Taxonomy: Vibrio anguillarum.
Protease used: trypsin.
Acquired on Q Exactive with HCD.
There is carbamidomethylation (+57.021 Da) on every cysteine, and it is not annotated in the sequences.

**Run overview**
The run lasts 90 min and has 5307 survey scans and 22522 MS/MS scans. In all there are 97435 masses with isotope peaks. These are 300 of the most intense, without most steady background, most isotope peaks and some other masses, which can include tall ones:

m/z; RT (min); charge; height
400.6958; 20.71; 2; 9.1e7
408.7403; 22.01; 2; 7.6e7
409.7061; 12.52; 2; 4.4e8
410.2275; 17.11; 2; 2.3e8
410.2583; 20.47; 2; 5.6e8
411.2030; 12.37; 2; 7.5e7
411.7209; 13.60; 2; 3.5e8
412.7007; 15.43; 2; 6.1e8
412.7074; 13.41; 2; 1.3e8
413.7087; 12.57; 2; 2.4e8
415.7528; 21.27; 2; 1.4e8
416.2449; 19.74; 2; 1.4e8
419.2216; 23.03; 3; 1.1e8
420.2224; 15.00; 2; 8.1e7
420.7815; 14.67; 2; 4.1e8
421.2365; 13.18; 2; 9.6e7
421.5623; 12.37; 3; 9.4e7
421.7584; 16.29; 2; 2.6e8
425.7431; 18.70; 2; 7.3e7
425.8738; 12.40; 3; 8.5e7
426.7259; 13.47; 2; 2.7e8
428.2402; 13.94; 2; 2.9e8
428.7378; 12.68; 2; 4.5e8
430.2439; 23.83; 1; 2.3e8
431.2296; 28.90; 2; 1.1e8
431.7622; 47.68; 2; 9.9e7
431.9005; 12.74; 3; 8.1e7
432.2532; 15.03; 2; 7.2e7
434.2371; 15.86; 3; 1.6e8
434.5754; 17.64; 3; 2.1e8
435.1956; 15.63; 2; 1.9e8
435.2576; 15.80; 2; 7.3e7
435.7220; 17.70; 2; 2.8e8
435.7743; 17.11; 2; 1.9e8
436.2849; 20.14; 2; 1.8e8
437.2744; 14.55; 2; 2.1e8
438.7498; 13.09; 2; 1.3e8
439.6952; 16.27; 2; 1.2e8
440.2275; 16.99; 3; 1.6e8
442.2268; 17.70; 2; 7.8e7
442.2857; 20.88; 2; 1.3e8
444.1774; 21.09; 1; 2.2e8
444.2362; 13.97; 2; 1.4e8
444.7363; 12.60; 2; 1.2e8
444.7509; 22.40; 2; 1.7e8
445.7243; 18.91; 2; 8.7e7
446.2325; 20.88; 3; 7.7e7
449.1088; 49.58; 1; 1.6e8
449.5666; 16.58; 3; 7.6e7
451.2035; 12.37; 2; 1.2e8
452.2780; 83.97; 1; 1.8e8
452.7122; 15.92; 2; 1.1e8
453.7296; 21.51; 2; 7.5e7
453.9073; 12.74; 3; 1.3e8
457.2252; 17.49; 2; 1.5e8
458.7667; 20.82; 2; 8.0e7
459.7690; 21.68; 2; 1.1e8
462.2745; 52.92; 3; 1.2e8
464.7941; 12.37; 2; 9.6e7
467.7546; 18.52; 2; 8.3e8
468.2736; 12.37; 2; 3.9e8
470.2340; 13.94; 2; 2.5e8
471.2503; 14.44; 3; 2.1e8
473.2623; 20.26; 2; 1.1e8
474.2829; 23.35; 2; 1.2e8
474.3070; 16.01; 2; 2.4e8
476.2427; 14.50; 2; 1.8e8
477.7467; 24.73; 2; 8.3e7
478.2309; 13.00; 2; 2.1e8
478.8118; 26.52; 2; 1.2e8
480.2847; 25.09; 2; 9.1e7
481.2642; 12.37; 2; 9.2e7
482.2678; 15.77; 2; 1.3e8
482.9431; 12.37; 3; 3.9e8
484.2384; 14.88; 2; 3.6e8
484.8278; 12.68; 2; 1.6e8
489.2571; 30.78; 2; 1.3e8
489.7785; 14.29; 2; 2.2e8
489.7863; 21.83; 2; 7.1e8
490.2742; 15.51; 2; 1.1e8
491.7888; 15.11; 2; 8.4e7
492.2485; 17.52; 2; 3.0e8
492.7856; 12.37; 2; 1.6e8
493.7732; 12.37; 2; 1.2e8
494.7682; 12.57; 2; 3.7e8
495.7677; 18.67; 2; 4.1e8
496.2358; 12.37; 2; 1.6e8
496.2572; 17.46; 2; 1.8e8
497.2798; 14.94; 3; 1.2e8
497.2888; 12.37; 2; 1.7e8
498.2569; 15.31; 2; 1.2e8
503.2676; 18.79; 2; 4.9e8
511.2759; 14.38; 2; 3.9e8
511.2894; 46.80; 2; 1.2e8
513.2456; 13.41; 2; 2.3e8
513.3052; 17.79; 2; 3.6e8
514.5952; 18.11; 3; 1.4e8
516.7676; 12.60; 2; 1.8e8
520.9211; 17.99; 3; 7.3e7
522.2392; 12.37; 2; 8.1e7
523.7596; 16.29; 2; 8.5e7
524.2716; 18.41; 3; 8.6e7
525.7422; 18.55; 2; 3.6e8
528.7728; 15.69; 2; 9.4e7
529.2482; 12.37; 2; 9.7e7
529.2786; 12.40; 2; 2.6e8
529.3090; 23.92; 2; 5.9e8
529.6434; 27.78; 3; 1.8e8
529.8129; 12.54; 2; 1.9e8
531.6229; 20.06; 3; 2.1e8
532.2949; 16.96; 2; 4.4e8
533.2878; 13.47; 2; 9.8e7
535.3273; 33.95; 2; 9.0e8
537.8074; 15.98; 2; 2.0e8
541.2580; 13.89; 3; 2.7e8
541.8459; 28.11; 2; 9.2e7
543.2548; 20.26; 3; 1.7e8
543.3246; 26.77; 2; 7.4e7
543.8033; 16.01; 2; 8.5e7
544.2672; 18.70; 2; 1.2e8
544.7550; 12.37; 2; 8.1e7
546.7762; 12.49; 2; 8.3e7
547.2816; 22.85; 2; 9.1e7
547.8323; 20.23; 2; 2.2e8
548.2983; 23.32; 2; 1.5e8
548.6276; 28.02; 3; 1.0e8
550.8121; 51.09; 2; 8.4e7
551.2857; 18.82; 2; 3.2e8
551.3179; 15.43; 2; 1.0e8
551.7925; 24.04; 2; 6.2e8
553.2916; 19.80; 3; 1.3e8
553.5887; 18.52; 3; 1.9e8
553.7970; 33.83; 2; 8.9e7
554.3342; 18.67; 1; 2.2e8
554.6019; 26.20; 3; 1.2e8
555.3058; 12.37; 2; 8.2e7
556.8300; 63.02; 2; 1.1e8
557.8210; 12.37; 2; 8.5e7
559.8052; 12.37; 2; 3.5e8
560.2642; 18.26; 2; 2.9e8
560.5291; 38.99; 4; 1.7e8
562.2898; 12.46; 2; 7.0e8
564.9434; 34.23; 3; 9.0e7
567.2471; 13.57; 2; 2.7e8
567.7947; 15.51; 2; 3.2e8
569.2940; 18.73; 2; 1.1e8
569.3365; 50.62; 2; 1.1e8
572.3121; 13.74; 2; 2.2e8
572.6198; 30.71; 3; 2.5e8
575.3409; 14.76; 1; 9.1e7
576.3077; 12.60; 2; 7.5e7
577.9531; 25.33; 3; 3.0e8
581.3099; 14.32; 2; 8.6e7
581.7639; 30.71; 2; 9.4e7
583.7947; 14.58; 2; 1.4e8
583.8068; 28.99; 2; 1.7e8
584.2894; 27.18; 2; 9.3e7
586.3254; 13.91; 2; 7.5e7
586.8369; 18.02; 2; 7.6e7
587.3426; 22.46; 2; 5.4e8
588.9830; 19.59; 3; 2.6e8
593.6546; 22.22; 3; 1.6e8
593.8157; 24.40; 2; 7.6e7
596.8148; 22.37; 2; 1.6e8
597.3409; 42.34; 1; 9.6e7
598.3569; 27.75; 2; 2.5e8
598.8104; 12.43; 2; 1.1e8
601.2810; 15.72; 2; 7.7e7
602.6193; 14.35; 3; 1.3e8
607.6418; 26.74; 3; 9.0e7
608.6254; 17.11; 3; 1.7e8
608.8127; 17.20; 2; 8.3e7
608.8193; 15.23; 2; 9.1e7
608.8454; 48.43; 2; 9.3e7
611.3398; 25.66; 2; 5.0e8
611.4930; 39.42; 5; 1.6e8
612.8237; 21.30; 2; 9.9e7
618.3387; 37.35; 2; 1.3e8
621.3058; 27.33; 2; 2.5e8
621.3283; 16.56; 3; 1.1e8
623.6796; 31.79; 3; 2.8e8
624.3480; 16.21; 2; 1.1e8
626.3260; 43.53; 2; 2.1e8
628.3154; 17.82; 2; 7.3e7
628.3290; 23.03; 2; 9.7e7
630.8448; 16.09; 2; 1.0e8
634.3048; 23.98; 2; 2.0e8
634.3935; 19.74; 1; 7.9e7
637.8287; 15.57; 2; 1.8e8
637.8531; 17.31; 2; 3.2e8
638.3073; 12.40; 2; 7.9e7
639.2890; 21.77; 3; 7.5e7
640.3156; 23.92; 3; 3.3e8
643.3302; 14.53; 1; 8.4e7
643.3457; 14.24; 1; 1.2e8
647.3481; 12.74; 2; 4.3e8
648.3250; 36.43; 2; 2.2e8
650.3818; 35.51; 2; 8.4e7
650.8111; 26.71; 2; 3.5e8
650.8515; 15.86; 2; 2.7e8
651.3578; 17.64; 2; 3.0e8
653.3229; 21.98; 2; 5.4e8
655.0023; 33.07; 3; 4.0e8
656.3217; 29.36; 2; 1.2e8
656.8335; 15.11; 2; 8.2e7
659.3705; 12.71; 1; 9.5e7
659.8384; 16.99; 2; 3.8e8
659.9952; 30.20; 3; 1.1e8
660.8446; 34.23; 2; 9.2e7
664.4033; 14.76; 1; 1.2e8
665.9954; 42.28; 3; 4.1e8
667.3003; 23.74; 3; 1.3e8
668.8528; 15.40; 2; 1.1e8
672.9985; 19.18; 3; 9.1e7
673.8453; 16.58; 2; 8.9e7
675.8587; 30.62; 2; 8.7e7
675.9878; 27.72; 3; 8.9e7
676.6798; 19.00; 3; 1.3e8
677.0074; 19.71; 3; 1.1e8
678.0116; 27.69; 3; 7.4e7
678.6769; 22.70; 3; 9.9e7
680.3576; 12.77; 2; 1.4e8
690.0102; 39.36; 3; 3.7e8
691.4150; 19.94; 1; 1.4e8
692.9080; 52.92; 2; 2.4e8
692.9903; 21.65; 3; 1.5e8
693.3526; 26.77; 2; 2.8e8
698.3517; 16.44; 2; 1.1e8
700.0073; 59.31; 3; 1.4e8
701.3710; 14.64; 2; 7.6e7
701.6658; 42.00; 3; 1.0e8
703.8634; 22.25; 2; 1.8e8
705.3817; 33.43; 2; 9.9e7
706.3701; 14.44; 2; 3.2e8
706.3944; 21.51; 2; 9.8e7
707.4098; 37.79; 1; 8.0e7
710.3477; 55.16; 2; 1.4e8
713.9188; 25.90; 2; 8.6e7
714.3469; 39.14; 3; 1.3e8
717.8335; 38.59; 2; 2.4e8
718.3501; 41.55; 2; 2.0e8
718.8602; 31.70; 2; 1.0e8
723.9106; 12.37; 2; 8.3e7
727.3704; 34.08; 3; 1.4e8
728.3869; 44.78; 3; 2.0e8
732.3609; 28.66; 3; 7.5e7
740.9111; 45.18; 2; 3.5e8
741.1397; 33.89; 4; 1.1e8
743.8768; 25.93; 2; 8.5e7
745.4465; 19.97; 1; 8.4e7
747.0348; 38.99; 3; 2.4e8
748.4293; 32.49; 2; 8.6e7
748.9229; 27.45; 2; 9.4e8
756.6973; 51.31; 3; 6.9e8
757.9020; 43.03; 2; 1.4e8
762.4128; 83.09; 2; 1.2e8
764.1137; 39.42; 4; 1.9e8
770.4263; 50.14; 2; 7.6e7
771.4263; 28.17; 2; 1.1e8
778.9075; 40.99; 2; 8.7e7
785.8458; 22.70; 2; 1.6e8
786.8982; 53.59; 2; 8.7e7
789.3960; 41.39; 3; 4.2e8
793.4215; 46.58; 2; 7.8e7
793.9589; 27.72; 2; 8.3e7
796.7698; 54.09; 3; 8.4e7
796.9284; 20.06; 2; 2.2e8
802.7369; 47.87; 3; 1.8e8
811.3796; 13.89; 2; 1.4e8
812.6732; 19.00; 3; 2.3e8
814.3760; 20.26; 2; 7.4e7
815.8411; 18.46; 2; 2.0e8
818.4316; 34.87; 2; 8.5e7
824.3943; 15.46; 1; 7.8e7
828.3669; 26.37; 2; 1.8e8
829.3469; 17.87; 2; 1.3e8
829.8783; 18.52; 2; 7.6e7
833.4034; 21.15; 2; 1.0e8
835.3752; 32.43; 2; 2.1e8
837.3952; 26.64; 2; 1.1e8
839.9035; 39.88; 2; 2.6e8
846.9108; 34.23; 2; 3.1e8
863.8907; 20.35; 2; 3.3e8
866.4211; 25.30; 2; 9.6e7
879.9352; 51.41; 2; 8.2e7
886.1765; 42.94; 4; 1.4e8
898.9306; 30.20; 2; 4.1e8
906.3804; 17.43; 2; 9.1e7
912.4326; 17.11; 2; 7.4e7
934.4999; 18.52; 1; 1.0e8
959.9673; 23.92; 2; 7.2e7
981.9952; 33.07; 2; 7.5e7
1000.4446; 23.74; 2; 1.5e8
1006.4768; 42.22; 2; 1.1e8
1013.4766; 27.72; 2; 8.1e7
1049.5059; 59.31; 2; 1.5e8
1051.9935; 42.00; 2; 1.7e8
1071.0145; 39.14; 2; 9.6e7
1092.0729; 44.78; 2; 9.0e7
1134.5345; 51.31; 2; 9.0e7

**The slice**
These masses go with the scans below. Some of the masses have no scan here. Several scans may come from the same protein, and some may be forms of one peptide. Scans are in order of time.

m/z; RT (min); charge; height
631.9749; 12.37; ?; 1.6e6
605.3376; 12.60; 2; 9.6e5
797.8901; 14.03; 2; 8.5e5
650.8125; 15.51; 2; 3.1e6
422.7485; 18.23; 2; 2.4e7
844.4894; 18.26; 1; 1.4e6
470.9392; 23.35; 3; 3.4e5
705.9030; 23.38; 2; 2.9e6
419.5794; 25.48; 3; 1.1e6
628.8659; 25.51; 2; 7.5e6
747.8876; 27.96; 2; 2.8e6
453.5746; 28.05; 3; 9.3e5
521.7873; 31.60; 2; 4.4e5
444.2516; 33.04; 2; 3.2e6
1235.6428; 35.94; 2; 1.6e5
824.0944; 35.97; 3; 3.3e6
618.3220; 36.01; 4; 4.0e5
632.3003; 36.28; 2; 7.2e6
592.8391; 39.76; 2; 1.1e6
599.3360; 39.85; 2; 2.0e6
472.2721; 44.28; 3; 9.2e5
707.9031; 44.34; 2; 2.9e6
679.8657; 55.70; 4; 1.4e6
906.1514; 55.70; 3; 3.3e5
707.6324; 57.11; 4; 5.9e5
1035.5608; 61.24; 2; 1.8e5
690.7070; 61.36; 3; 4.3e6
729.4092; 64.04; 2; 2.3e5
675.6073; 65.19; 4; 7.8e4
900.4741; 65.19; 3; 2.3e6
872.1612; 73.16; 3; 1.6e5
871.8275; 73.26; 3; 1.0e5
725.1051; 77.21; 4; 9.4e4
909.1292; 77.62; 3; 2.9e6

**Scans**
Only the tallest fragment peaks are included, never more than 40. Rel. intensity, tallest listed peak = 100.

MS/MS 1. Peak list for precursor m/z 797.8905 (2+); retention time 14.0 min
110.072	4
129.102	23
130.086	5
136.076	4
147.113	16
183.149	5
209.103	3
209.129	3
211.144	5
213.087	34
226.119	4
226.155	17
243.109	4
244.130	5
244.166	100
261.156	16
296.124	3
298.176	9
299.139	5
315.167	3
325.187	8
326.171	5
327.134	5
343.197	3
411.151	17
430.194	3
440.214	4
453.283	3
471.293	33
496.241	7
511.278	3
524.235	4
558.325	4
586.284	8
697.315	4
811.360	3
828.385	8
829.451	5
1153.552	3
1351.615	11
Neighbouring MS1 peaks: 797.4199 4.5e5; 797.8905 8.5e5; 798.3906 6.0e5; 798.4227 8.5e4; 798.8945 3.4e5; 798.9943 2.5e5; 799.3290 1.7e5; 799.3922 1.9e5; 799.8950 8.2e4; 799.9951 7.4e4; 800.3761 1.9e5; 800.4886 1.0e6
Fragment annotation:
mz,ion
147.113,y1 +K
244.166,y2 +P
558.325,y5 +KAD
296.124,b3 +[Gln->pyro-Glu]-QSP
411.151,b4 +D
524.235,b5 +I
1351.615,b13
129.102,y1-H2O
130.086,y1-NH3
226.155,y2-H2O
496.241,a5
213.087,internal PD
243.109,internal NQ
244.130,internal DK
315.167,internal DKA
326.171,internal PDI
343.197,internal VDK
430.194,internal DKAD
440.214,internal PDIN
Peptide call: [Gln->pyro-Glu]-QSPDINQGVDKADPK
How sure: 0.99
Competing matches: none in contention
Source protein: S-adenosylmethionine synthase (metK, A0A1Y0P3S4)

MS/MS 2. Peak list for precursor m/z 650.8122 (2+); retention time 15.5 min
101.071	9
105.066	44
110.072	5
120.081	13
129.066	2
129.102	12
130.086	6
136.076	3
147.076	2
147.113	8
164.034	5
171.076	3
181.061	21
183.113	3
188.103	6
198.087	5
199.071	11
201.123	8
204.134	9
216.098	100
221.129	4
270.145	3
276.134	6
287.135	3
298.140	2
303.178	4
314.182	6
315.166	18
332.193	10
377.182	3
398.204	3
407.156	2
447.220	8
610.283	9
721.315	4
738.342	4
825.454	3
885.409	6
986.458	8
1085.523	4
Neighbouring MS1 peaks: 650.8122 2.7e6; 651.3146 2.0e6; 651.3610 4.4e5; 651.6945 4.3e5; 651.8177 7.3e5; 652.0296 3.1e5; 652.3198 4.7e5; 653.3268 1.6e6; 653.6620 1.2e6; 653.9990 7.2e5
Fragment annotation:
mz,ion
147.113,y1 +K
204.134,y2 +G
332.193,y3 +Q
447.220,y4 +D
610.283,y5 +Y
738.342,y6 +Q
885.409,y7 +F
986.458,y8 +T
1085.523,y9 +V
216.098,b2 +SQ
315.166,b3 +V
129.102,y1-H2O
130.086,y1-NH3
314.182,y3-H2O
721.315,y6-NH3
198.087,b2-H2O
199.071,b2-NH3
298.140,b3-NH3
398.204,b4-H2O
188.103,a2
183.113,internal VT-H2O
201.123,internal VT
276.134,internal FQ
377.182,internal TFQ
407.156,internal QYD
101.071,imm Q
120.081,imm F
136.076,imm Y
Peptide call: SQVTFQYDQGK
How sure: 0.99
Competing matches: none in contention
Source protein: S-adenosylmethionine synthase (metK, A0A1Y0P3S4)

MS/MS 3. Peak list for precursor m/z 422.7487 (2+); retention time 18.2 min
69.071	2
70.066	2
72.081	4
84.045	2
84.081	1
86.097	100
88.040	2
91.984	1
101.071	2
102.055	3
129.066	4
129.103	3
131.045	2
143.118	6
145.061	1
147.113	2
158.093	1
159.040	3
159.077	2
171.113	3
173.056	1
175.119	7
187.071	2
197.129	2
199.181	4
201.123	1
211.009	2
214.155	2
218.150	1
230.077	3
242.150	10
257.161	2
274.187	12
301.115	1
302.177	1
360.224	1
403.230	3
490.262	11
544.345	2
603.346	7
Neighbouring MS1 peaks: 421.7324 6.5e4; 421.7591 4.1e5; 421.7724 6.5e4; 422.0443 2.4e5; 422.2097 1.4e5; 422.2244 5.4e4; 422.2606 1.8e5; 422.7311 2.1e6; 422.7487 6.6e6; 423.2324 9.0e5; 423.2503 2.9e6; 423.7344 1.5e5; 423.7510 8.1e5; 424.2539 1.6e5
Fragment annotation:
mz,ion
175.119,y1 +R
274.187,y2 +V
403.230,y3 +E
490.262,y4 +S
603.346,y5 +L
302.177,y5++
129.066,b2 +AG
242.150,b3 +I
158.093,y1-NH3
257.161,y2-NH3
101.071,a2
214.155,a3
143.118,internal GI-CO
171.113,internal GI
201.123,internal LS
72.081,imm V
84.045,imm E-H2O
86.097,imm L/I
102.055,imm E
Peptide call: AGILSEVR
How sure: 0.90
Competing matches: none in contention
Source protein: Small ribosomal subunit protein bS21 (rpsU, A0A191W1F8)

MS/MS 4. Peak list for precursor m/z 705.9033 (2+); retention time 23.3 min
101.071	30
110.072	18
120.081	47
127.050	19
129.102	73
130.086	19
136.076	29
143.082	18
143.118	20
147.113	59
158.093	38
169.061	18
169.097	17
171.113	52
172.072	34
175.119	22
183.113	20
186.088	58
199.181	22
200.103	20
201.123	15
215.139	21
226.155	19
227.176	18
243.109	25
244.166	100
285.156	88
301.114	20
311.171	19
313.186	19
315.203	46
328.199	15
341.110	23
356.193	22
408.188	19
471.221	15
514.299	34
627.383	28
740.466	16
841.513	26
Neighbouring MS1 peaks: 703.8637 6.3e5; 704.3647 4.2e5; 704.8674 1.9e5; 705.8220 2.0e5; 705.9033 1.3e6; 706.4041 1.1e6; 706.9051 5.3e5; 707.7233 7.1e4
Fragment annotation:
mz,ion
147.113,y1 +K
244.166,y2 +P
315.203,y3 +A
514.299,y5 +AQ
627.383,y6 +I
740.466,y7 +I
841.513,y8 +T
171.113,b2 +LG
285.156,b3 +N
356.193,b4 +A
471.221,b5 +D
129.102,y1-H2O
130.086,y1-NH3
226.155,y2-H2O
143.118,a2
328.199,a4
158.093,internal NA-CO
169.097,internal AP
172.072,internal GN
183.113,internal VT-H2O
186.088,internal NA
199.181,internal II-CO
200.103,internal AQ
201.123,internal VT
215.139,internal TI
227.176,internal II
243.109,internal GNA
301.114,internal NAD
313.186,internal IAQ
101.071,imm Q
Peptide call: LGNADVTIIAQAPK
How sure: 0.99
Competing matches: none in contention
Source protein: 2-C-methyl-D-erythritol 2,4-cyclodiphosphate synthase (ispF, A0A191W1E9)

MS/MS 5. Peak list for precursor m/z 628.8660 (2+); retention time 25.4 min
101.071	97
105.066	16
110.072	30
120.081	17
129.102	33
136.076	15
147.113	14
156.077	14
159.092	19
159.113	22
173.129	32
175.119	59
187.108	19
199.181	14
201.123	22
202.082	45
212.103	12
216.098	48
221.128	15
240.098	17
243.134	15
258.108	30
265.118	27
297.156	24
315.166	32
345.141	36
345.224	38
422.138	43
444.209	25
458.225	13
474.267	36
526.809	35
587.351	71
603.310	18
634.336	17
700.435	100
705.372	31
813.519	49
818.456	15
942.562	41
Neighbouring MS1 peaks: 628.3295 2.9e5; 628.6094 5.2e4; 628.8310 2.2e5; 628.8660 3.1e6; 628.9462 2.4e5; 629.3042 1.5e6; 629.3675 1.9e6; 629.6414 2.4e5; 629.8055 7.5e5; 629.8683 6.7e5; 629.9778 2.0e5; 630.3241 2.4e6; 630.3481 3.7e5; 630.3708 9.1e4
Fragment annotation:
mz,ion
175.119,y1 +R
345.224,y3 +AV
474.267,y4 +E
587.351,y5 +I
700.435,y6 +I
813.519,y7 +I
942.562,y8 +E
187.108,b2 +VS
315.166,b3 +Q
444.209,b4 +E
526.809,y9-H2O++
297.156,b3-H2O
159.113,a2
216.098,internal SQ
240.098,internal QE-H2O
243.134,internal EI
258.108,internal QE
345.141,internal SQE
458.225,internal SQEI
101.071,imm Q
Peptide call: VSQEIIIEAVR
How sure: 0.99
Competing matches: none in contention
Source protein: S-adenosylmethionine synthase (metK, A0A1Y0P3S4)

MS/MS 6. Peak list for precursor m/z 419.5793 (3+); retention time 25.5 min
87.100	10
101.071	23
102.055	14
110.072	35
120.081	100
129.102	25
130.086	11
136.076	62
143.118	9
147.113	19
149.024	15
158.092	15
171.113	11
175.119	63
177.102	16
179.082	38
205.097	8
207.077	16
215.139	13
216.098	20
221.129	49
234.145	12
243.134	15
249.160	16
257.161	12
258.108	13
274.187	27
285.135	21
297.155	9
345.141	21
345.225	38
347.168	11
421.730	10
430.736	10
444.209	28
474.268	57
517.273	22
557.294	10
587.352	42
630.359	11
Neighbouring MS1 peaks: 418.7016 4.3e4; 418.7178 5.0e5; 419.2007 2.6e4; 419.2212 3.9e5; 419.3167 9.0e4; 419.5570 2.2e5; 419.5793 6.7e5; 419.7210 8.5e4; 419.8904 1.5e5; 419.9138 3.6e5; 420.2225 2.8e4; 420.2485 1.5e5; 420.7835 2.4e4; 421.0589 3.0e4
Same neutral mass as scan 5, in a different charge state and at about the same time. Recurring here: scan 5's b4, y1, y3, y4 and y5.
Fragment annotation:
mz,ion
175.119,y1 +R
274.187,y2 +V
345.225,y3 +A
474.268,y4 +E
587.352,y5 +I
444.209,b4
557.294,b5 +I
158.092,y1-NH3
257.161,y2-NH3
297.155,b3-H2O
345.141,internal SQE
101.071,imm Q
102.055,imm E
Peptide call: VSQEIIIEAVR
How sure: 0.99
Competing matches: none in contention
Source protein: S-adenosylmethionine synthase (metK, A0A1Y0P3S4)

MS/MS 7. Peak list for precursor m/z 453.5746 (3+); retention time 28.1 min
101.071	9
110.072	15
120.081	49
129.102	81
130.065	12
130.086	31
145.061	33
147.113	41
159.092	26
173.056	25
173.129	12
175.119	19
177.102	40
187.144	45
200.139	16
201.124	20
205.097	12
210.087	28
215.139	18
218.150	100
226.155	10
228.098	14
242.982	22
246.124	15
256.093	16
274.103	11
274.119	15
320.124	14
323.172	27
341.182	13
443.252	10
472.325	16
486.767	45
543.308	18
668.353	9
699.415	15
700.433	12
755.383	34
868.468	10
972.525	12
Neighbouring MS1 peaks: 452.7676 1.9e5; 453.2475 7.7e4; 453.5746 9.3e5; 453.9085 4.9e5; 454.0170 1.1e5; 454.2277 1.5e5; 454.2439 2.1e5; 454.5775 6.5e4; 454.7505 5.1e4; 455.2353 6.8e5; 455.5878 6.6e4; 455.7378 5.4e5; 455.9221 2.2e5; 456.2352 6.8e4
Fragment annotation:
mz,ion
147.113,y1 +K
218.150,y2 +A
699.415,y6
443.252,y7++ +W
972.525,y8 +S
486.767,y8++
543.308,y9++ +L
173.056,b2 +N[Deamidated]G
274.103,b3 +T
129.102,y1-H2O
130.086,y1-NH3
200.139,y2-H2O
201.124,y2-NH3
868.468,y7-NH3
256.093,b3-H2O
145.061,a2
187.144,internal TL-CO
215.139,internal TL
246.124,internal SW-CO
274.119,internal SW
159.092,imm W
Peptide call: N[Deamidated]GTLSWLRPDAK
How sure: 0.98
Competing matches: none in contention
Source protein: S-adenosylmethionine synthase (metK, A0A1Y0P3S4)

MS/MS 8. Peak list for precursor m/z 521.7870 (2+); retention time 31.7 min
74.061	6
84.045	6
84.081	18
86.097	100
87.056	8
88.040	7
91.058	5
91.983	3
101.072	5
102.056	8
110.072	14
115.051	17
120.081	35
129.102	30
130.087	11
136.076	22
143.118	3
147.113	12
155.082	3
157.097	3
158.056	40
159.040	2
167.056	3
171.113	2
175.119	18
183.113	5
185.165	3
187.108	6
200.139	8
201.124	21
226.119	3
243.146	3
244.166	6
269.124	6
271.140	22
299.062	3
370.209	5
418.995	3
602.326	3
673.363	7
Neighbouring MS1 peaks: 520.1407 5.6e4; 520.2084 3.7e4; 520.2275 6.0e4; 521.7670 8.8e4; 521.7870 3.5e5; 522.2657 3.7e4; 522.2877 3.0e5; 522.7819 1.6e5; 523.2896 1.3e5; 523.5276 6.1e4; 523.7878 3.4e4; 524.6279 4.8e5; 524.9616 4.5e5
Fragment annotation:
mz,ion
175.119,y1 +R
602.326,y6
673.363,y7 +A
158.056,b1 +[Carbamyl]-N
271.140,b2 +I
370.209,b3 +V
243.146,a2
143.118,internal VA-CO
171.113,internal VA
86.097,imm L/I
87.056,imm N
88.040,imm D
Peptide call: [Carbamyl]-NIVAAGLADR
How sure: 0.90
Competing matches: none in contention
Source protein: S-adenosylmethionine synthase (metK, A0A1Y0P3S4)

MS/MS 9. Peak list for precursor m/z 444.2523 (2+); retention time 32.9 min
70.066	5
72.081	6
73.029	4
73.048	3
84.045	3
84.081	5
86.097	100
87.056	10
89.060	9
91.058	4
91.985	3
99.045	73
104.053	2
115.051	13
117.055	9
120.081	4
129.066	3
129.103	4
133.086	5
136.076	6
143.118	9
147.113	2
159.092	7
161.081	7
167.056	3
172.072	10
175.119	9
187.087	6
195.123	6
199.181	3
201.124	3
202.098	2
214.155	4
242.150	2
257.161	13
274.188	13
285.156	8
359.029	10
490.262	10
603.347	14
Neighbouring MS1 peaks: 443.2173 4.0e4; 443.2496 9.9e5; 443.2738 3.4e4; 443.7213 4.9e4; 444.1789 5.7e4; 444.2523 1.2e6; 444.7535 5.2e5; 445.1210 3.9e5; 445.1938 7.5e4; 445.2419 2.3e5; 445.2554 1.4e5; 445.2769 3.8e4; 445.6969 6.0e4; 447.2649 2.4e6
Relative to scan 3, the neutral mass is about 43.01 Da heavier. The peaks in common include scan 3's y1, y2, y4 and y5. Shifted by that mass: scan 3's b2 to 172.072, b3 to 285.156.
Fragment annotation:
mz,ion
175.119,y1 +R
274.188,y2 +V
490.262,y4 +SE
603.347,y5 +L
115.051,b1 +[Carbamyl]-A
172.072,b2 +G
285.156,b3 +I
87.056,a1
257.161,a3
201.124,internal LS
72.081,imm V
84.045,imm E-H2O
86.097,imm L/I
Peptide call: [Carbamyl]-AGILSEVR
How sure: 0.85
Competing matches: none in contention
Source protein: Small ribosomal subunit protein bS21 (rpsU, A0A191W1F8)

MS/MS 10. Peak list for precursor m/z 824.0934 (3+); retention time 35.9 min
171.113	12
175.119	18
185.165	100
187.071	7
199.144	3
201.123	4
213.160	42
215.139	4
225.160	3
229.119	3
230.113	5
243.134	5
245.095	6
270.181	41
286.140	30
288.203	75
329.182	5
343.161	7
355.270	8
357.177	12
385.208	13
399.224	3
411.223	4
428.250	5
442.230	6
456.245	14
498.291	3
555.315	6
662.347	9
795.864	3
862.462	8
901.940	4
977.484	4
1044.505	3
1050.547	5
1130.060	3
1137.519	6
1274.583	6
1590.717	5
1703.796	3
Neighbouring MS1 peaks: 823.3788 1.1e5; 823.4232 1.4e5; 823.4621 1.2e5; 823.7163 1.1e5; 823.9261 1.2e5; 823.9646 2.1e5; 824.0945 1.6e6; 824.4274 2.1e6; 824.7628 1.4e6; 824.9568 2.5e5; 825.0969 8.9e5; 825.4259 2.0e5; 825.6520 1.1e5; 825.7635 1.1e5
Fragment annotation:
mz,ion
175.119,y1 +R
288.203,y2 +L
662.347,y6
862.462,y8 +SI
977.484,y9 +D
1137.519,y10 +C
1274.583,y11 +H
1590.717,y14 +STQ
795.864,y14++
1703.796,y15 +L
901.940,y16++ +V
1044.505,y19++ +DAV
213.160,b2 +IV
270.181,b3 +G
498.291,b5 +ID
185.165,a2
171.113,internal GI
187.071,internal DA
199.144,internal VV
201.123,internal LS
229.119,internal ID
230.113,internal TQ
286.140,internal GID
357.177,internal GIDA
385.208,internal VGID
399.224,internal IDAV
Peptide call: IVGIDAVVLSTQHCDSISTADLR
How sure: 0.99
Competing matches: none in contention
Source protein: S-adenosylmethionine synthase (metK, A0A1Y0P3S4)

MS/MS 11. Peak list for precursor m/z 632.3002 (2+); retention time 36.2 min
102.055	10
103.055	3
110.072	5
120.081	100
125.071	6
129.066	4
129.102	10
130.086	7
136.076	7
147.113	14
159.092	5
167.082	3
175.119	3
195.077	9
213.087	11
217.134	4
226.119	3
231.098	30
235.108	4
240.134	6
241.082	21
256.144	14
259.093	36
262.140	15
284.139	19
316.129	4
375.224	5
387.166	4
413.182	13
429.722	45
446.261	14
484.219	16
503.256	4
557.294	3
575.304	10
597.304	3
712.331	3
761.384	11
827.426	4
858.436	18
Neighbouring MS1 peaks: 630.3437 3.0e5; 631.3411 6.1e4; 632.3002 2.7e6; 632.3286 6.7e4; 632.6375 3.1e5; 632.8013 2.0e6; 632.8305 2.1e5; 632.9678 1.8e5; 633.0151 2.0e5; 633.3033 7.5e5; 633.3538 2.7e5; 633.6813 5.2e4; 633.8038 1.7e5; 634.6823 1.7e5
Fragment annotation:
mz,ion
147.113,y1 +K
262.140,y2 +D
375.224,y3 +I
446.261,y4 +A
575.304,y5 +E
761.384,y6 +W
858.436,y7 +P
429.722,y7++
503.256,y8++ +F
259.093,b2 +EE
129.102,y1-H2O
130.086,y1-NH3
557.294,y5-H2O
241.082,b2-H2O
102.055,a1
231.098,a2
256.144,internal PW-CO
284.139,internal PW
316.129,internal WE
387.166,internal WEA
413.182,internal PWE
484.219,internal PWEA
597.304,internal PWEAI
712.331,internal PWEAID
120.081,imm F
159.092,imm W
Peptide call: EEFPWEAIDK
How sure: 0.99
Competing matches: none in contention
Source protein: S-adenosylmethionine synthase (metK, A0A1Y0P3S4)

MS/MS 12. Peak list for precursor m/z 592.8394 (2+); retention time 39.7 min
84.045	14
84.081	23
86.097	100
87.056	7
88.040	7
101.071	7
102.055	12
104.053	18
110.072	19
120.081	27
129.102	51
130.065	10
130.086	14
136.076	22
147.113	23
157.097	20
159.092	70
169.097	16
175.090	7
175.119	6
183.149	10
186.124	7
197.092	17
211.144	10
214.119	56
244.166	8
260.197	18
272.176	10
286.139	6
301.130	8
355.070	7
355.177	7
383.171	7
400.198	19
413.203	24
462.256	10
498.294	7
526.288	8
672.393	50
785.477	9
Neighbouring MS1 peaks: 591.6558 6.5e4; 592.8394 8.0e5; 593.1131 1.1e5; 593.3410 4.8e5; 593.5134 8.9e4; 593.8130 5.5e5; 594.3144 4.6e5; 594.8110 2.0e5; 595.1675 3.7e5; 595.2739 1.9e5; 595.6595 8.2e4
Fragment annotation:
mz,ion
147.113,y1 +K
260.197,y2 +L
462.256,y4 +SD
672.393,y6 +PL
785.477,y7 +L
214.119,b2 +VN
400.198,b3 +W
129.102,y1-H2O
130.086,y1-NH3
197.092,b2-NH3
383.171,b3-NH3
186.124,a2
183.149,internal LP-CO
211.144,internal LP
301.130,internal NW
413.203,internal PLSD
526.288,internal PLSDL
84.081,imm K-NH3
86.097,imm L/I
87.056,imm N
88.040,imm D
159.092,imm W
Peptide call: VNWLPLSDLK
How sure: 0.99
Competing matches: none in contention
Source protein: Cell division protein DedD (DYL72_17630, A0A191W9V0)

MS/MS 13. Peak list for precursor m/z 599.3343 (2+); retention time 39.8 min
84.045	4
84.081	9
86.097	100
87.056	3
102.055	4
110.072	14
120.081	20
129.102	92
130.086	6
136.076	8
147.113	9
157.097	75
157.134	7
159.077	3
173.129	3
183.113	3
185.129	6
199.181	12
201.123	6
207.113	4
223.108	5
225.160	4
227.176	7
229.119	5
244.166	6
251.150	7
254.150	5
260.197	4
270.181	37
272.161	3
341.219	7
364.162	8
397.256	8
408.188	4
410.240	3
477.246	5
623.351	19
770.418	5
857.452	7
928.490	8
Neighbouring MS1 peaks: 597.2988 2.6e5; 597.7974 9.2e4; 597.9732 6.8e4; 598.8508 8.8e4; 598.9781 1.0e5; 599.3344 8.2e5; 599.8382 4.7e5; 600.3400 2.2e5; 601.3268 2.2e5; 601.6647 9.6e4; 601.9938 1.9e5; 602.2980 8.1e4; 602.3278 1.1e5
Fragment annotation: no assignments
Peptide call: no confident match

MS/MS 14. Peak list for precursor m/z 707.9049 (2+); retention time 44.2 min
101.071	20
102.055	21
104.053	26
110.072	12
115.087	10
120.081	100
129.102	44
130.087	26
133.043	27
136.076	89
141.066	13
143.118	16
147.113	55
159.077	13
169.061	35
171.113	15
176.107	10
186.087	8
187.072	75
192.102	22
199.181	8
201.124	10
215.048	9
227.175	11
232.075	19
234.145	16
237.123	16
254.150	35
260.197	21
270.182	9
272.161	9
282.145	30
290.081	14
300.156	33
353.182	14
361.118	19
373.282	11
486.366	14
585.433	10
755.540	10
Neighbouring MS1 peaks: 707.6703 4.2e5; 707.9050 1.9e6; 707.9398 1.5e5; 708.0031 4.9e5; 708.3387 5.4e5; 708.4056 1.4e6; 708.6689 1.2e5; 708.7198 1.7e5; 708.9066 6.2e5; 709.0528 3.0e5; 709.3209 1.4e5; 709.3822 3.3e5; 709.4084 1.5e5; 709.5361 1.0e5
Fragment annotation:
mz,ion
147.113,y1 +K
260.197,y2 +I
373.282,y3 +L
486.366,y4 +L
585.433,y5 +V
755.540,y7 +AV
187.072,b2 +EG
300.156,b3 +I
129.102,y1-H2O
130.087,y1-NH3
169.061,b2-H2O
282.145,b3-H2O
353.182,b4-H2O
102.055,a1
159.077,a2
272.161,a3
270.182,internal AVV
361.118,internal ACE
133.043,imm C(cam)
Peptide call: EGIACEAVVLLIK
How sure: 0.99
Competing matches: none in contention
Source protein: 2-C-methyl-D-erythritol 2,4-cyclodiphosphate synthase (ispF, A0A191W1E9)

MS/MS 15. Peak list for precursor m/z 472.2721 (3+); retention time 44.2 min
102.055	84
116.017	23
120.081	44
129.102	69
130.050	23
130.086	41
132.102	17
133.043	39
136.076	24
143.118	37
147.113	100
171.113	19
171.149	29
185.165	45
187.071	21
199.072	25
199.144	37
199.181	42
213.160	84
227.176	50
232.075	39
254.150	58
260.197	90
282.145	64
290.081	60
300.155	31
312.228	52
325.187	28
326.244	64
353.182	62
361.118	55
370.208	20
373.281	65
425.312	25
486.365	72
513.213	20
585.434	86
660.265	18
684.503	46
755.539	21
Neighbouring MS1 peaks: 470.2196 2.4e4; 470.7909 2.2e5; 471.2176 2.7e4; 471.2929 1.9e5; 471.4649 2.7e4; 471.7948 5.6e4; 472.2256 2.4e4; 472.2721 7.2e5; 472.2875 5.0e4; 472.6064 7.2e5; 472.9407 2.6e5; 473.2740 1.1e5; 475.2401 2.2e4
Same neutral mass as scan 14, at another charge and at about the same time. The peaks in common include that scan's b2, b3, y1, y2, y3, y4, y5 and y7.
Fragment annotation:
mz,ion
147.113,y1 +K
260.197,y2 +I
373.281,y3 +L
486.365,y4 +L
585.434,y5 +V
684.503,y6 +V
755.539,y7 +A
187.071,b2 +EG
300.155,b3 +I
660.265,b6 +ACE
129.102,y1-H2O
130.086,y1-NH3
282.145,b3-H2O
353.182,b4-H2O
513.213,b5-H2O
102.055,a1
143.118,internal GI-CO
171.113,internal GI
171.149,internal VV-CO
185.165,internal VL-CO
199.144,internal VV
199.181,internal LL-CO
213.160,internal VL
227.176,internal LL
232.075,internal AC
290.081,internal CE
312.228,internal VVL
326.244,internal VLL
361.118,internal ACE
425.312,internal VVLL
133.043,imm C(cam)
Peptide call: EGIACEAVVLLIK
How sure: 0.99
Competing matches: none in contention
Source protein: 2-C-methyl-D-erythritol 2,4-cyclodiphosphate synthase (ispF, A0A191W1E9)

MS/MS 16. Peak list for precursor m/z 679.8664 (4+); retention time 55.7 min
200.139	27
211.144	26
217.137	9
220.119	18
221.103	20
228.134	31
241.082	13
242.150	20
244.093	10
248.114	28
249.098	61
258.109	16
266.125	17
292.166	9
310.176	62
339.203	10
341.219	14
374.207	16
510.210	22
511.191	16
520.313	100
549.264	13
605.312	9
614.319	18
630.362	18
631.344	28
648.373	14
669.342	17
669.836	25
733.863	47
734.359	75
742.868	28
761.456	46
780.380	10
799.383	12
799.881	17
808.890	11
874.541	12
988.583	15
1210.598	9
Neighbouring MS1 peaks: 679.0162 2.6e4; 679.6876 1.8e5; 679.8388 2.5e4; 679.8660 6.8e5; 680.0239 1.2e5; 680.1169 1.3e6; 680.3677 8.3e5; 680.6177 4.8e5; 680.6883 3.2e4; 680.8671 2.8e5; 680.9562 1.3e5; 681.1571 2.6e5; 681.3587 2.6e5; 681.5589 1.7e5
Fragment annotation:
mz,ion
310.176,y2 +YK
520.313,y4 +PI
648.373,y5 +Q
761.456,y6 +L
874.541,y7 +L
988.583,y8 +N
266.125,b2 +QH
614.319,b10++
742.868,b12++ +QE
292.166,y2-H2O
631.344,y5-NH3
248.114,b2-H2O
249.098,b2-NH3
510.210,b4-H2O
511.191,b4-NH3
780.380,b6-NH3
549.264,b9-NH3++
1210.598,b10-NH3
605.312,b10-H2O++
669.342,b11-H2O++
669.836,b11-NH3++
733.863,b12-H2O++
734.359,b12-NH3++
799.383,b13-H2O++
799.881,b13-NH3++
200.139,internal LN-CO
211.144,internal PI
228.134,internal LN
242.150,internal LQ
258.109,internal QE
339.203,internal LQP
341.219,internal LNL
374.207,internal PIY
Peptide call: QHFDLRPYGLQEMLNLLQPIYK
How sure: 0.90
Competing matches: none in contention
Source protein: S-adenosylmethionine synthase (metK, A0A1Y0P3S4)

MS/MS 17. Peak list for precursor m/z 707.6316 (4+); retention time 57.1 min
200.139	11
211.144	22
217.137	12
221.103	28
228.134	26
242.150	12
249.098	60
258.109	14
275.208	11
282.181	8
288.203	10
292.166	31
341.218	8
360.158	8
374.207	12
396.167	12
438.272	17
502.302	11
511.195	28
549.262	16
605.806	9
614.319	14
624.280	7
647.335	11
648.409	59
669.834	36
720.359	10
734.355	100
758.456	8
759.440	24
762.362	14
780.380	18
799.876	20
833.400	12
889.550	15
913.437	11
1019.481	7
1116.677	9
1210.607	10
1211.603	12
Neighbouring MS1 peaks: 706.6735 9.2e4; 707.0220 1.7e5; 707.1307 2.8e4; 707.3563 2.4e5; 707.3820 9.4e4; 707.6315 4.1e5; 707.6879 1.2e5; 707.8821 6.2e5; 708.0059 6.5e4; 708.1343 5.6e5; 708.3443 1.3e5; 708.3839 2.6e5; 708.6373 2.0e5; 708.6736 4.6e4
Fragment annotation:
mz,ion
275.208,y2 +KK
438.272,y3 +Y
648.409,y5 +PI
889.550,y7 +LQ
1116.677,y9 +NL
249.098,b2 +[Gln->pyro-Glu]-QH
396.167,b3 +F
511.195,b4 +D
624.280,b5 +L
780.380,b6 +R
549.262,b9++ +PYG
1210.607,b10 +L
605.806,b10++
669.834,b11++ +Q
734.355,b12++ +E
799.876,b13++ +M
913.437,b15++ +LN
759.440,y6-NH3
762.362,b6-H2O
221.103,a2
200.139,internal LN-CO
211.144,internal PI
228.134,internal LN
242.150,internal LQ
258.109,internal QE
292.166,internal YK
341.218,internal LNL
374.207,internal PIY
502.302,internal PIYK
1211.603,b10 isotope
Peptide call: [Gln->pyro-Glu]-QHFDLRPYGLQEMLNLLQPIYKK
How sure: 0.99
Competing matches: none in contention
Source protein: S-adenosylmethionine synthase (metK, A0A1Y0P3S4)

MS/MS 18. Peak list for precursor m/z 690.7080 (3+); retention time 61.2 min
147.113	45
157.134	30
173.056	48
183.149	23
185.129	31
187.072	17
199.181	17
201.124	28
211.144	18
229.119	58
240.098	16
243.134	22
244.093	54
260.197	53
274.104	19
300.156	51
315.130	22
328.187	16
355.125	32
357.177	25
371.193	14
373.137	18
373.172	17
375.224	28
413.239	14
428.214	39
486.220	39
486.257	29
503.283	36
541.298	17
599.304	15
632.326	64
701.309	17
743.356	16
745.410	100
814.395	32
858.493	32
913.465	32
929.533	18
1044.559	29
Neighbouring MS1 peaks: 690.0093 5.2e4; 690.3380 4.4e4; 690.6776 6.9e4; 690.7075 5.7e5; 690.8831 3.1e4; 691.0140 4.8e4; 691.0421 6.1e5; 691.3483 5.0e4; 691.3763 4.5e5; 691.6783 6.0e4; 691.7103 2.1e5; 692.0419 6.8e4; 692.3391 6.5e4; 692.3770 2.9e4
Fragment annotation:
mz,ion
147.113,y1 +K
260.197,y2 +I
375.224,y3 +D
503.283,y4 +Q
632.326,y5 +E
745.410,y6 +L
858.493,y7 +I
929.533,y8 +A
1044.559,y9 +D
185.129,b2 +IA
300.156,b3 +D
428.214,b4 +Q
541.298,b5 +I
743.356,b7 +SD
814.395,b8 +A
913.465,b9 +V
486.257,y4-NH3
157.134,a2
187.072,internal AD
201.124,internal IS
229.119,internal LD
243.134,internal LE
244.093,internal DQ
274.104,internal SDA
315.130,internal ADQ
328.187,internal VLD
355.125,internal EQD-H2O
357.177,internal DQI
371.193,internal LEQ
373.137,internal EQD
373.172,internal SDAV
413.239,internal LDAI
486.220,internal LEQD
Peptide call: IADQISDAVLDAILEQDIK
How sure: 0.99
Competing matches: none in contention
Source protein: S-adenosylmethionine synthase (metK, A0A1Y0P3S4)

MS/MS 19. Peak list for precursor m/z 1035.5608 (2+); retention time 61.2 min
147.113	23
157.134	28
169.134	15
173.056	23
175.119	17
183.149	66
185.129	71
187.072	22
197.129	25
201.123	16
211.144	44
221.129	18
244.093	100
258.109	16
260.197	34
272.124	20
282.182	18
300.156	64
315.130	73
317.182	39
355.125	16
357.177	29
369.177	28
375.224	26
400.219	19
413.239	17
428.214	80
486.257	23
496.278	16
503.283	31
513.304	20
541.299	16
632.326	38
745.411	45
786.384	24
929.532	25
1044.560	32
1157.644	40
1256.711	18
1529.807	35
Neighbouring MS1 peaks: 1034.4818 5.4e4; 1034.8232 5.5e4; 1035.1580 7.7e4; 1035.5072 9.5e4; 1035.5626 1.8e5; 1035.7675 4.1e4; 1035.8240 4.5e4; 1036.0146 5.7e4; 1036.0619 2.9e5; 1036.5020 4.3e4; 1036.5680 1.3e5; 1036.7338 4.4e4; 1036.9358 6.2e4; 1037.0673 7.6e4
Same neutral mass as scan 18, at another charge and at about the same time. The peaks in common include scan 18's y1, y2, y3, y4, y5, y6, y8 and y9.
Fragment annotation:
mz,ion
147.113,y1 +K
260.197,y2 +I
375.224,y3 +D
503.283,y4 +Q
632.326,y5 +E
745.411,y6 +L
929.532,y8 +AI
1044.560,y9 +D
1157.644,y10 +L
1256.711,y11 +V
1529.807,y14 +SDA
185.129,b2 +IA
300.156,b3 +D
428.214,b4 +Q
541.299,b5 +I
486.257,y4-NH3
157.134,a2
400.219,a4
513.304,a5
187.072,internal AD
201.123,internal IS
244.093,internal DQ
258.109,internal EQ
315.130,internal ADQ
357.177,internal DQI
413.239,internal LDAI
Peptide call: IADQISDAVLDAILEQDIK
How sure: 0.90
Competing matches: none in contention
Source protein: S-adenosylmethionine synthase (metK, A0A1Y0P3S4)

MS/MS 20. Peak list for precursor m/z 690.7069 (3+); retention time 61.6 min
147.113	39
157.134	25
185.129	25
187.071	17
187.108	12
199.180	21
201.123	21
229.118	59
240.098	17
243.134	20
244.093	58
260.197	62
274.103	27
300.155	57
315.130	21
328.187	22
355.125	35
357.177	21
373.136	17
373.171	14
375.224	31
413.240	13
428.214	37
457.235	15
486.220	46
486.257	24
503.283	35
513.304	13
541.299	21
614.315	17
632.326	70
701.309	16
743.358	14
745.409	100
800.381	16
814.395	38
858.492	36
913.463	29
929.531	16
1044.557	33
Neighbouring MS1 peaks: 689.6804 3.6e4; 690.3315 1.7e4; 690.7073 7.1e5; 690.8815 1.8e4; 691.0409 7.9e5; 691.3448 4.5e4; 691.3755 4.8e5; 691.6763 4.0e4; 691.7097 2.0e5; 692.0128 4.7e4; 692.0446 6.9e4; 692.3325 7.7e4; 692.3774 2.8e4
Same precursor as scan 18 and at about the same time. The peaks in common include that scan's y2, y3, y4, y5, y6, y7, y8 and y9.
Fragment annotation:
mz,ion
147.113,y1 +K
260.197,y2 +I
375.224,y3 +D
503.283,y4 +Q
632.326,y5 +E
745.409,y6 +L
858.492,y7 +I
929.531,y8 +A
1044.557,y9 +D
185.129,b2 +IA
300.155,b3 +D
428.214,b4 +Q
541.299,b5 +I
743.358,b7 +SD
814.395,b8 +A
913.463,b9 +V
486.257,y4-NH3
614.315,y5-H2O
157.134,a2
513.304,a5
187.071,internal AD
201.123,internal IS
229.118,internal LD
243.134,internal LE
244.093,internal DQ
274.103,internal SDA
315.130,internal ADQ
328.187,internal VLD
355.125,internal EQD-H2O
357.177,internal DQI
373.136,internal EQD
373.171,internal SDAV
413.240,internal LDAI
486.220,internal LEQD
Peptide call: IADQISDAVLDAILEQDIK
How sure: 0.99
Competing matches: none in contention
Source protein: S-adenosylmethionine synthase (metK, A0A1Y0P3S4)

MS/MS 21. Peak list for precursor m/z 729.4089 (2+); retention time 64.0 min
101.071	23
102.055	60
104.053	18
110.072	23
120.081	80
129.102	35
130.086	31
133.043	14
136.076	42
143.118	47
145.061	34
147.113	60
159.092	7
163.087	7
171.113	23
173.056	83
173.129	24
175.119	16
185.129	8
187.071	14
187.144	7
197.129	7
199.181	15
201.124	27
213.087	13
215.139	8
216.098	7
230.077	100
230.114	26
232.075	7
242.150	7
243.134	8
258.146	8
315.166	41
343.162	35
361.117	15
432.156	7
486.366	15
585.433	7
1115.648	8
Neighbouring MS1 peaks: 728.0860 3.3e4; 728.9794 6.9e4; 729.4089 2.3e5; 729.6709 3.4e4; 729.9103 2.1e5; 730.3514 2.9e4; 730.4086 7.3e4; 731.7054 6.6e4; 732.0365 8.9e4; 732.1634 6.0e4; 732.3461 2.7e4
Relative to scan 14, this peptide measures about 43.01 Da heavier. Recurring here: that scan's y1, y4 and y5. Moved by the same mass: that scan's b2 to 230.077, b3 to 343.162.
Fragment annotation:
mz,ion
147.113,y1 +K
486.366,y4 +LLI
585.433,y5 +V
1115.648,y10
173.056,b1 +[Carbamyl]-E
230.077,b2 +G
343.162,b3 +I
129.102,y1-H2O
130.086,y1-NH3
145.061,a1
315.166,a3
143.118,internal GI-CO
171.113,internal GI
185.129,internal IA
232.075,internal AC
242.150,internal GIA
361.117,internal ACE
432.156,internal ACEA
102.055,imm E
133.043,imm C(cam)
Peptide call: [Carbamyl]-EGIACEAVVLLIK
How sure: 0.90
Competing matches: none in contention
Source protein: 2-C-methyl-D-erythritol 2,4-cyclodiphosphate synthase (ispF, A0A191W1E9)

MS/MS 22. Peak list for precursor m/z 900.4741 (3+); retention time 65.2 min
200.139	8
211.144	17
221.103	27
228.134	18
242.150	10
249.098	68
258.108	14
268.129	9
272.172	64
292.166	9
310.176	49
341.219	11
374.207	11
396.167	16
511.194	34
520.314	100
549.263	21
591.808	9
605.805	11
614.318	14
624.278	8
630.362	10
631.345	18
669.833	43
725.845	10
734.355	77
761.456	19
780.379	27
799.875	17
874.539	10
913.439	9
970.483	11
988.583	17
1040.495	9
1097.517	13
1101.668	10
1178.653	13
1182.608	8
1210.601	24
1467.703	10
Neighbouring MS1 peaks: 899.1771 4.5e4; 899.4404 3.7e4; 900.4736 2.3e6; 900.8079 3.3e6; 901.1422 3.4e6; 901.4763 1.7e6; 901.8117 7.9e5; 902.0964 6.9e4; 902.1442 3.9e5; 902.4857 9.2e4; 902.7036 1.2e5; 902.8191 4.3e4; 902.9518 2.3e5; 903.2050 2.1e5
Compared with scan 16, this peptide measures about 17.04 Da lighter. Recurring here: that scan's y2, y4, y6, y7 and y8. Shifted by that mass, divided by the ion's charge: that scan's b10++ to 605.805, b12++ to 734.355.
Fragment annotation:
mz,ion
310.176,y2 +YK
520.314,y4 +PI
761.456,y6 +LQ
874.539,y7 +L
988.583,y8 +N
1101.668,y9 +L
249.098,b2 +[Gln->pyro-Glu]-QH
396.167,b3 +F
511.194,b4 +D
624.278,b5 +L
780.379,b6 +R
1040.495,b8 +PY
1097.517,b9 +G
549.263,b9++
1210.601,b10 +L
605.805,b10++
669.833,b11++ +Q
1467.703,b12 +E
734.355,b12++
799.875,b13++ +M
913.439,b15++ +LN
292.166,y2-H2O
631.345,y5-NH3
725.845,b12-NH3++
221.103,a2
1182.608,a10
200.139,internal LN-CO
211.144,internal PI
228.134,internal LN
242.150,internal LQ
258.108,internal QE
341.219,internal LNL
374.207,internal PIY
Peptide call: [Gln->pyro-Glu]-QHFDLRPYGLQEMLNLLQPIYK
How sure: 0.99
Competing matches: none in contention
Source protein: S-adenosylmethionine synthase (metK, A0A1Y0P3S4)

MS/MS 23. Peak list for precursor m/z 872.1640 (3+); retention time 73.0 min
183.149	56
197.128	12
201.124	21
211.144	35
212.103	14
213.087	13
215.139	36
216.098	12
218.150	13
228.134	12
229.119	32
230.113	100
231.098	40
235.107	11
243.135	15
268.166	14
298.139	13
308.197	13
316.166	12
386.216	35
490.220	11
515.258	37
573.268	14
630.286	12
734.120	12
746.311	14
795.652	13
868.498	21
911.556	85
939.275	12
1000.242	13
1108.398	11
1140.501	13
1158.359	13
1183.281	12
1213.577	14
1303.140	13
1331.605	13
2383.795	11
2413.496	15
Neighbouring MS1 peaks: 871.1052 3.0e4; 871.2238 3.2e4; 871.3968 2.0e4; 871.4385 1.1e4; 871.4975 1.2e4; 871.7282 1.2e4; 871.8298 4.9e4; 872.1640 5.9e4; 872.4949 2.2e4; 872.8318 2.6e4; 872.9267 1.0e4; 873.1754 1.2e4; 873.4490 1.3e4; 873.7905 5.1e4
Fragment annotation:
mz,ion
218.150,y2 +AK
911.556,y9
211.144,b2 +LP
308.197,b3 +P
201.124,y2-NH3
183.149,a2
268.166,internal PGL
Peptide call: LPPLSVFVEQTLNTYPGLALLEAK at M+1
How sure: 0.40
Competing matches: none in contention
Source protein: TolC family protein (EAY07_13505, A0AAW4AX98), if the peptide is right

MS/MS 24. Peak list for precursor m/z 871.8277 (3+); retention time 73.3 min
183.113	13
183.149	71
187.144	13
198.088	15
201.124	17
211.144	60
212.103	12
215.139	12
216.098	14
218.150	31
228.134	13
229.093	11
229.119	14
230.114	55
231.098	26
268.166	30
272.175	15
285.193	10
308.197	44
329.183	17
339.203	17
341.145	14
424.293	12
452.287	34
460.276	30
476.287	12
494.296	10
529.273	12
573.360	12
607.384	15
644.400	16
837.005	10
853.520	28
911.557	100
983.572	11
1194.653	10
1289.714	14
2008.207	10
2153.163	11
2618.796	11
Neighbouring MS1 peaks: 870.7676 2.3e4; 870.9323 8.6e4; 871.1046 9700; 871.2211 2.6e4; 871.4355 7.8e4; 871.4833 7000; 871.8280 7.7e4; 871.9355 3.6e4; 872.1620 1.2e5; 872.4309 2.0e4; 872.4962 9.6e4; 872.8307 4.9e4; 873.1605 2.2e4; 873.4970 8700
Fragment annotation:
mz,ion
218.150,y2 +AK
460.276,y4 +LE
573.360,y5 +L
644.400,y6 +A
911.557,y9 +PGL
1289.714,y12 +NTY
211.144,b2 +LP
308.197,b3 +P
607.384,b6 +LSV
853.520,b8 +FV
201.124,y2-NH3
329.183,y3-H2O
1194.653,b11-NH3
183.149,a2
187.144,internal TL-CO
198.088,internal NT-H2O
212.103,internal QT-H2O
215.139,internal TL
216.098,internal NT
228.134,internal LN
229.119,internal VE
230.114,internal QT
268.166,internal PGL
339.203,internal PGLA
452.287,internal PGLAL
494.296,internal PPLSV
Peptide call: LPPLSVFVEQTLNTYPGLALLEAK
How sure: 0.90
Competing matches: none in contention
Source protein: TolC family protein (EAY07_13505, A0AAW4AX98)

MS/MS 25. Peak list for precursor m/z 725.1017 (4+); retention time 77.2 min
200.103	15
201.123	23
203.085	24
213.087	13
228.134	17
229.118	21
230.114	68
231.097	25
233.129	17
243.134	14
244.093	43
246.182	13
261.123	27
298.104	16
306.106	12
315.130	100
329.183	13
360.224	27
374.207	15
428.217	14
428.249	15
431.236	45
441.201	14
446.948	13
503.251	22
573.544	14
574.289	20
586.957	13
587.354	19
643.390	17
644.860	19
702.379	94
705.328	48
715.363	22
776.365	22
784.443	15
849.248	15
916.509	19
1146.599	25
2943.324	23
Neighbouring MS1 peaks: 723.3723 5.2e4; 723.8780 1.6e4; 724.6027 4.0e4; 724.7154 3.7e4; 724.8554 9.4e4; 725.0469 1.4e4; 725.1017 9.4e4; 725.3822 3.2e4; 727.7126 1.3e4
Fragment annotation:
mz,ion
246.182,y2 +VK
360.224,y3 +N
587.354,y5 +NI
702.379,y6 +D
916.509,y8 +TL
1146.599,y10 +ET
203.085,b2 +MA
705.328,b6
776.365,b7 +A
374.207,internal PYI
503.251,internal PYIE
574.289,internal PYIEA
Peptide call: MAPYIEAMCAAIAQ[Deamidated]DLETTLDNINVK at M+1
How sure: 0.75
Competing matches: MAPYIEAMCAAIAQDLETTLDNINVK at M+2 - 0.15
Source protein: 2-C-methyl-D-erythritol 2,4-cyclodiphosphate synthase (ispF, A0A191W1E9)

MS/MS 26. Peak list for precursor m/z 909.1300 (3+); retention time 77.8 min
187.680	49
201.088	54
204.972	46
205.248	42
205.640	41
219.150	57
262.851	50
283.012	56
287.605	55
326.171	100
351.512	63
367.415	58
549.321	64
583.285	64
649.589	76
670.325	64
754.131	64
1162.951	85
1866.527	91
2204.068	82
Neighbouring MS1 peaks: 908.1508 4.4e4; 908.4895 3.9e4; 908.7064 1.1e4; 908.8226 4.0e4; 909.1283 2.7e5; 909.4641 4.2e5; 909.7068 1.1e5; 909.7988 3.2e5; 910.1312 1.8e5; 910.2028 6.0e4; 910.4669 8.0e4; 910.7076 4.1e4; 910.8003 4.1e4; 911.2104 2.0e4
Fragment annotation: no assignments
Peptide call: unknown

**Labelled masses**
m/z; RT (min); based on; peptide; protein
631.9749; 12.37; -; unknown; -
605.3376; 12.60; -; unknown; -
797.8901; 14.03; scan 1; [Gln->pyro-Glu]-QSPDINQGVDKADPK; metK
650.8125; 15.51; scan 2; SQVTFQYDQGK; metK
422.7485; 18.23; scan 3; AGILSEVR; rpsU
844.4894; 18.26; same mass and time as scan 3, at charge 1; AGILSEVR; rpsU
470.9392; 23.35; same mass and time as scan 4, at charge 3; LGNADVTIIAQAPK; ispF
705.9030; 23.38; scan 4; LGNADVTIIAQAPK; ispF
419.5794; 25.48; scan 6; VSQEIIIEAVR; metK
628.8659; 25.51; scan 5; VSQEIIIEAVR; metK
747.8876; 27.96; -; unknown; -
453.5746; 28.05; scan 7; N[Deamidated]GTLSWLRPDAK; metK
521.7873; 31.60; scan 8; [Carbamyl]-NIVAAGLADR; metK
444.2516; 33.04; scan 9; [Carbamyl]-AGILSEVR; rpsU
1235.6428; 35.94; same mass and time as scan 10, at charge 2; IVGIDAVVLSTQHCDSISTADLR; metK
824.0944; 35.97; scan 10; IVGIDAVVLSTQHCDSISTADLR; metK
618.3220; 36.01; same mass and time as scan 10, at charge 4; IVGIDAVVLSTQHCDSISTADLR; metK
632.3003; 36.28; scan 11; EEFPWEAIDK; metK
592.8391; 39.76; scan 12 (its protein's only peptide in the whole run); VNWLPLSDLK; Cell division protein DedD (A0A191W9V0) (rests on one peptide)
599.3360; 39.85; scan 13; unknown; -
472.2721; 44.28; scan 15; EGIACEAVVLLIK; ispF
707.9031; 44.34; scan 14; EGIACEAVVLLIK; ispF
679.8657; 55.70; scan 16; QHFDLRPYGLQEMLNLLQPIYK; metK
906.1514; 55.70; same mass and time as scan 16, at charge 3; QHFDLRPYGLQEMLNLLQPIYK; metK
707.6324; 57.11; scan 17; [Gln->pyro-Glu]-QHFDLRPYGLQEMLNLLQPIYKK; metK
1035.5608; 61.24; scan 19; IADQISDAVLDAILEQDIK; metK
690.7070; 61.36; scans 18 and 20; IADQISDAVLDAILEQDIK; metK
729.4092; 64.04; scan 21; [Carbamyl]-EGIACEAVVLLIK; ispF
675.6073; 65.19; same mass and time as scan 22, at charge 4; [Gln->pyro-Glu]-QHFDLRPYGLQEMLNLLQPIYK; metK
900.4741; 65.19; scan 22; [Gln->pyro-Glu]-QHFDLRPYGLQEMLNLLQPIYK; metK
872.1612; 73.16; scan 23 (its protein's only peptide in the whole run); LPPLSVFVEQTLNTYPGLALLEAK at M+1 (only a guess); TolC family protein (A0AAW4AX98), if the peptide is right (rests on one peptide)
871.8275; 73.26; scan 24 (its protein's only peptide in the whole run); LPPLSVFVEQTLNTYPGLALLEAK; TolC family protein (A0AAW4AX98) (rests on one peptide)
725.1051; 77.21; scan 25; MAPYIEAMCAAIAQ[Deamidated]DLETTLDNINVK at M+1 (uncertain); ispF
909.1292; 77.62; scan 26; unknown; -

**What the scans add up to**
- Scans 1, 2, 5, 6, 7, 8, 10, 11, 16, 17, 18, 19, 20 and 22: 10 peptides of S-adenosylmethionine synthase (metK, A0A1Y0P3S4). These scans cover residues 19-37, 99-113, 155-200, 285-294, 321-354 and 364-373 of its 384 residues.
- Scans 4, 14, 15, 21 and 25: 3 peptides of 2-C-methyl-D-erythritol 2,4-cyclodiphosphate synthase (ispF, A0A191W1E9). These scans cover residues 92-131 and 145-157 of its 161 residues.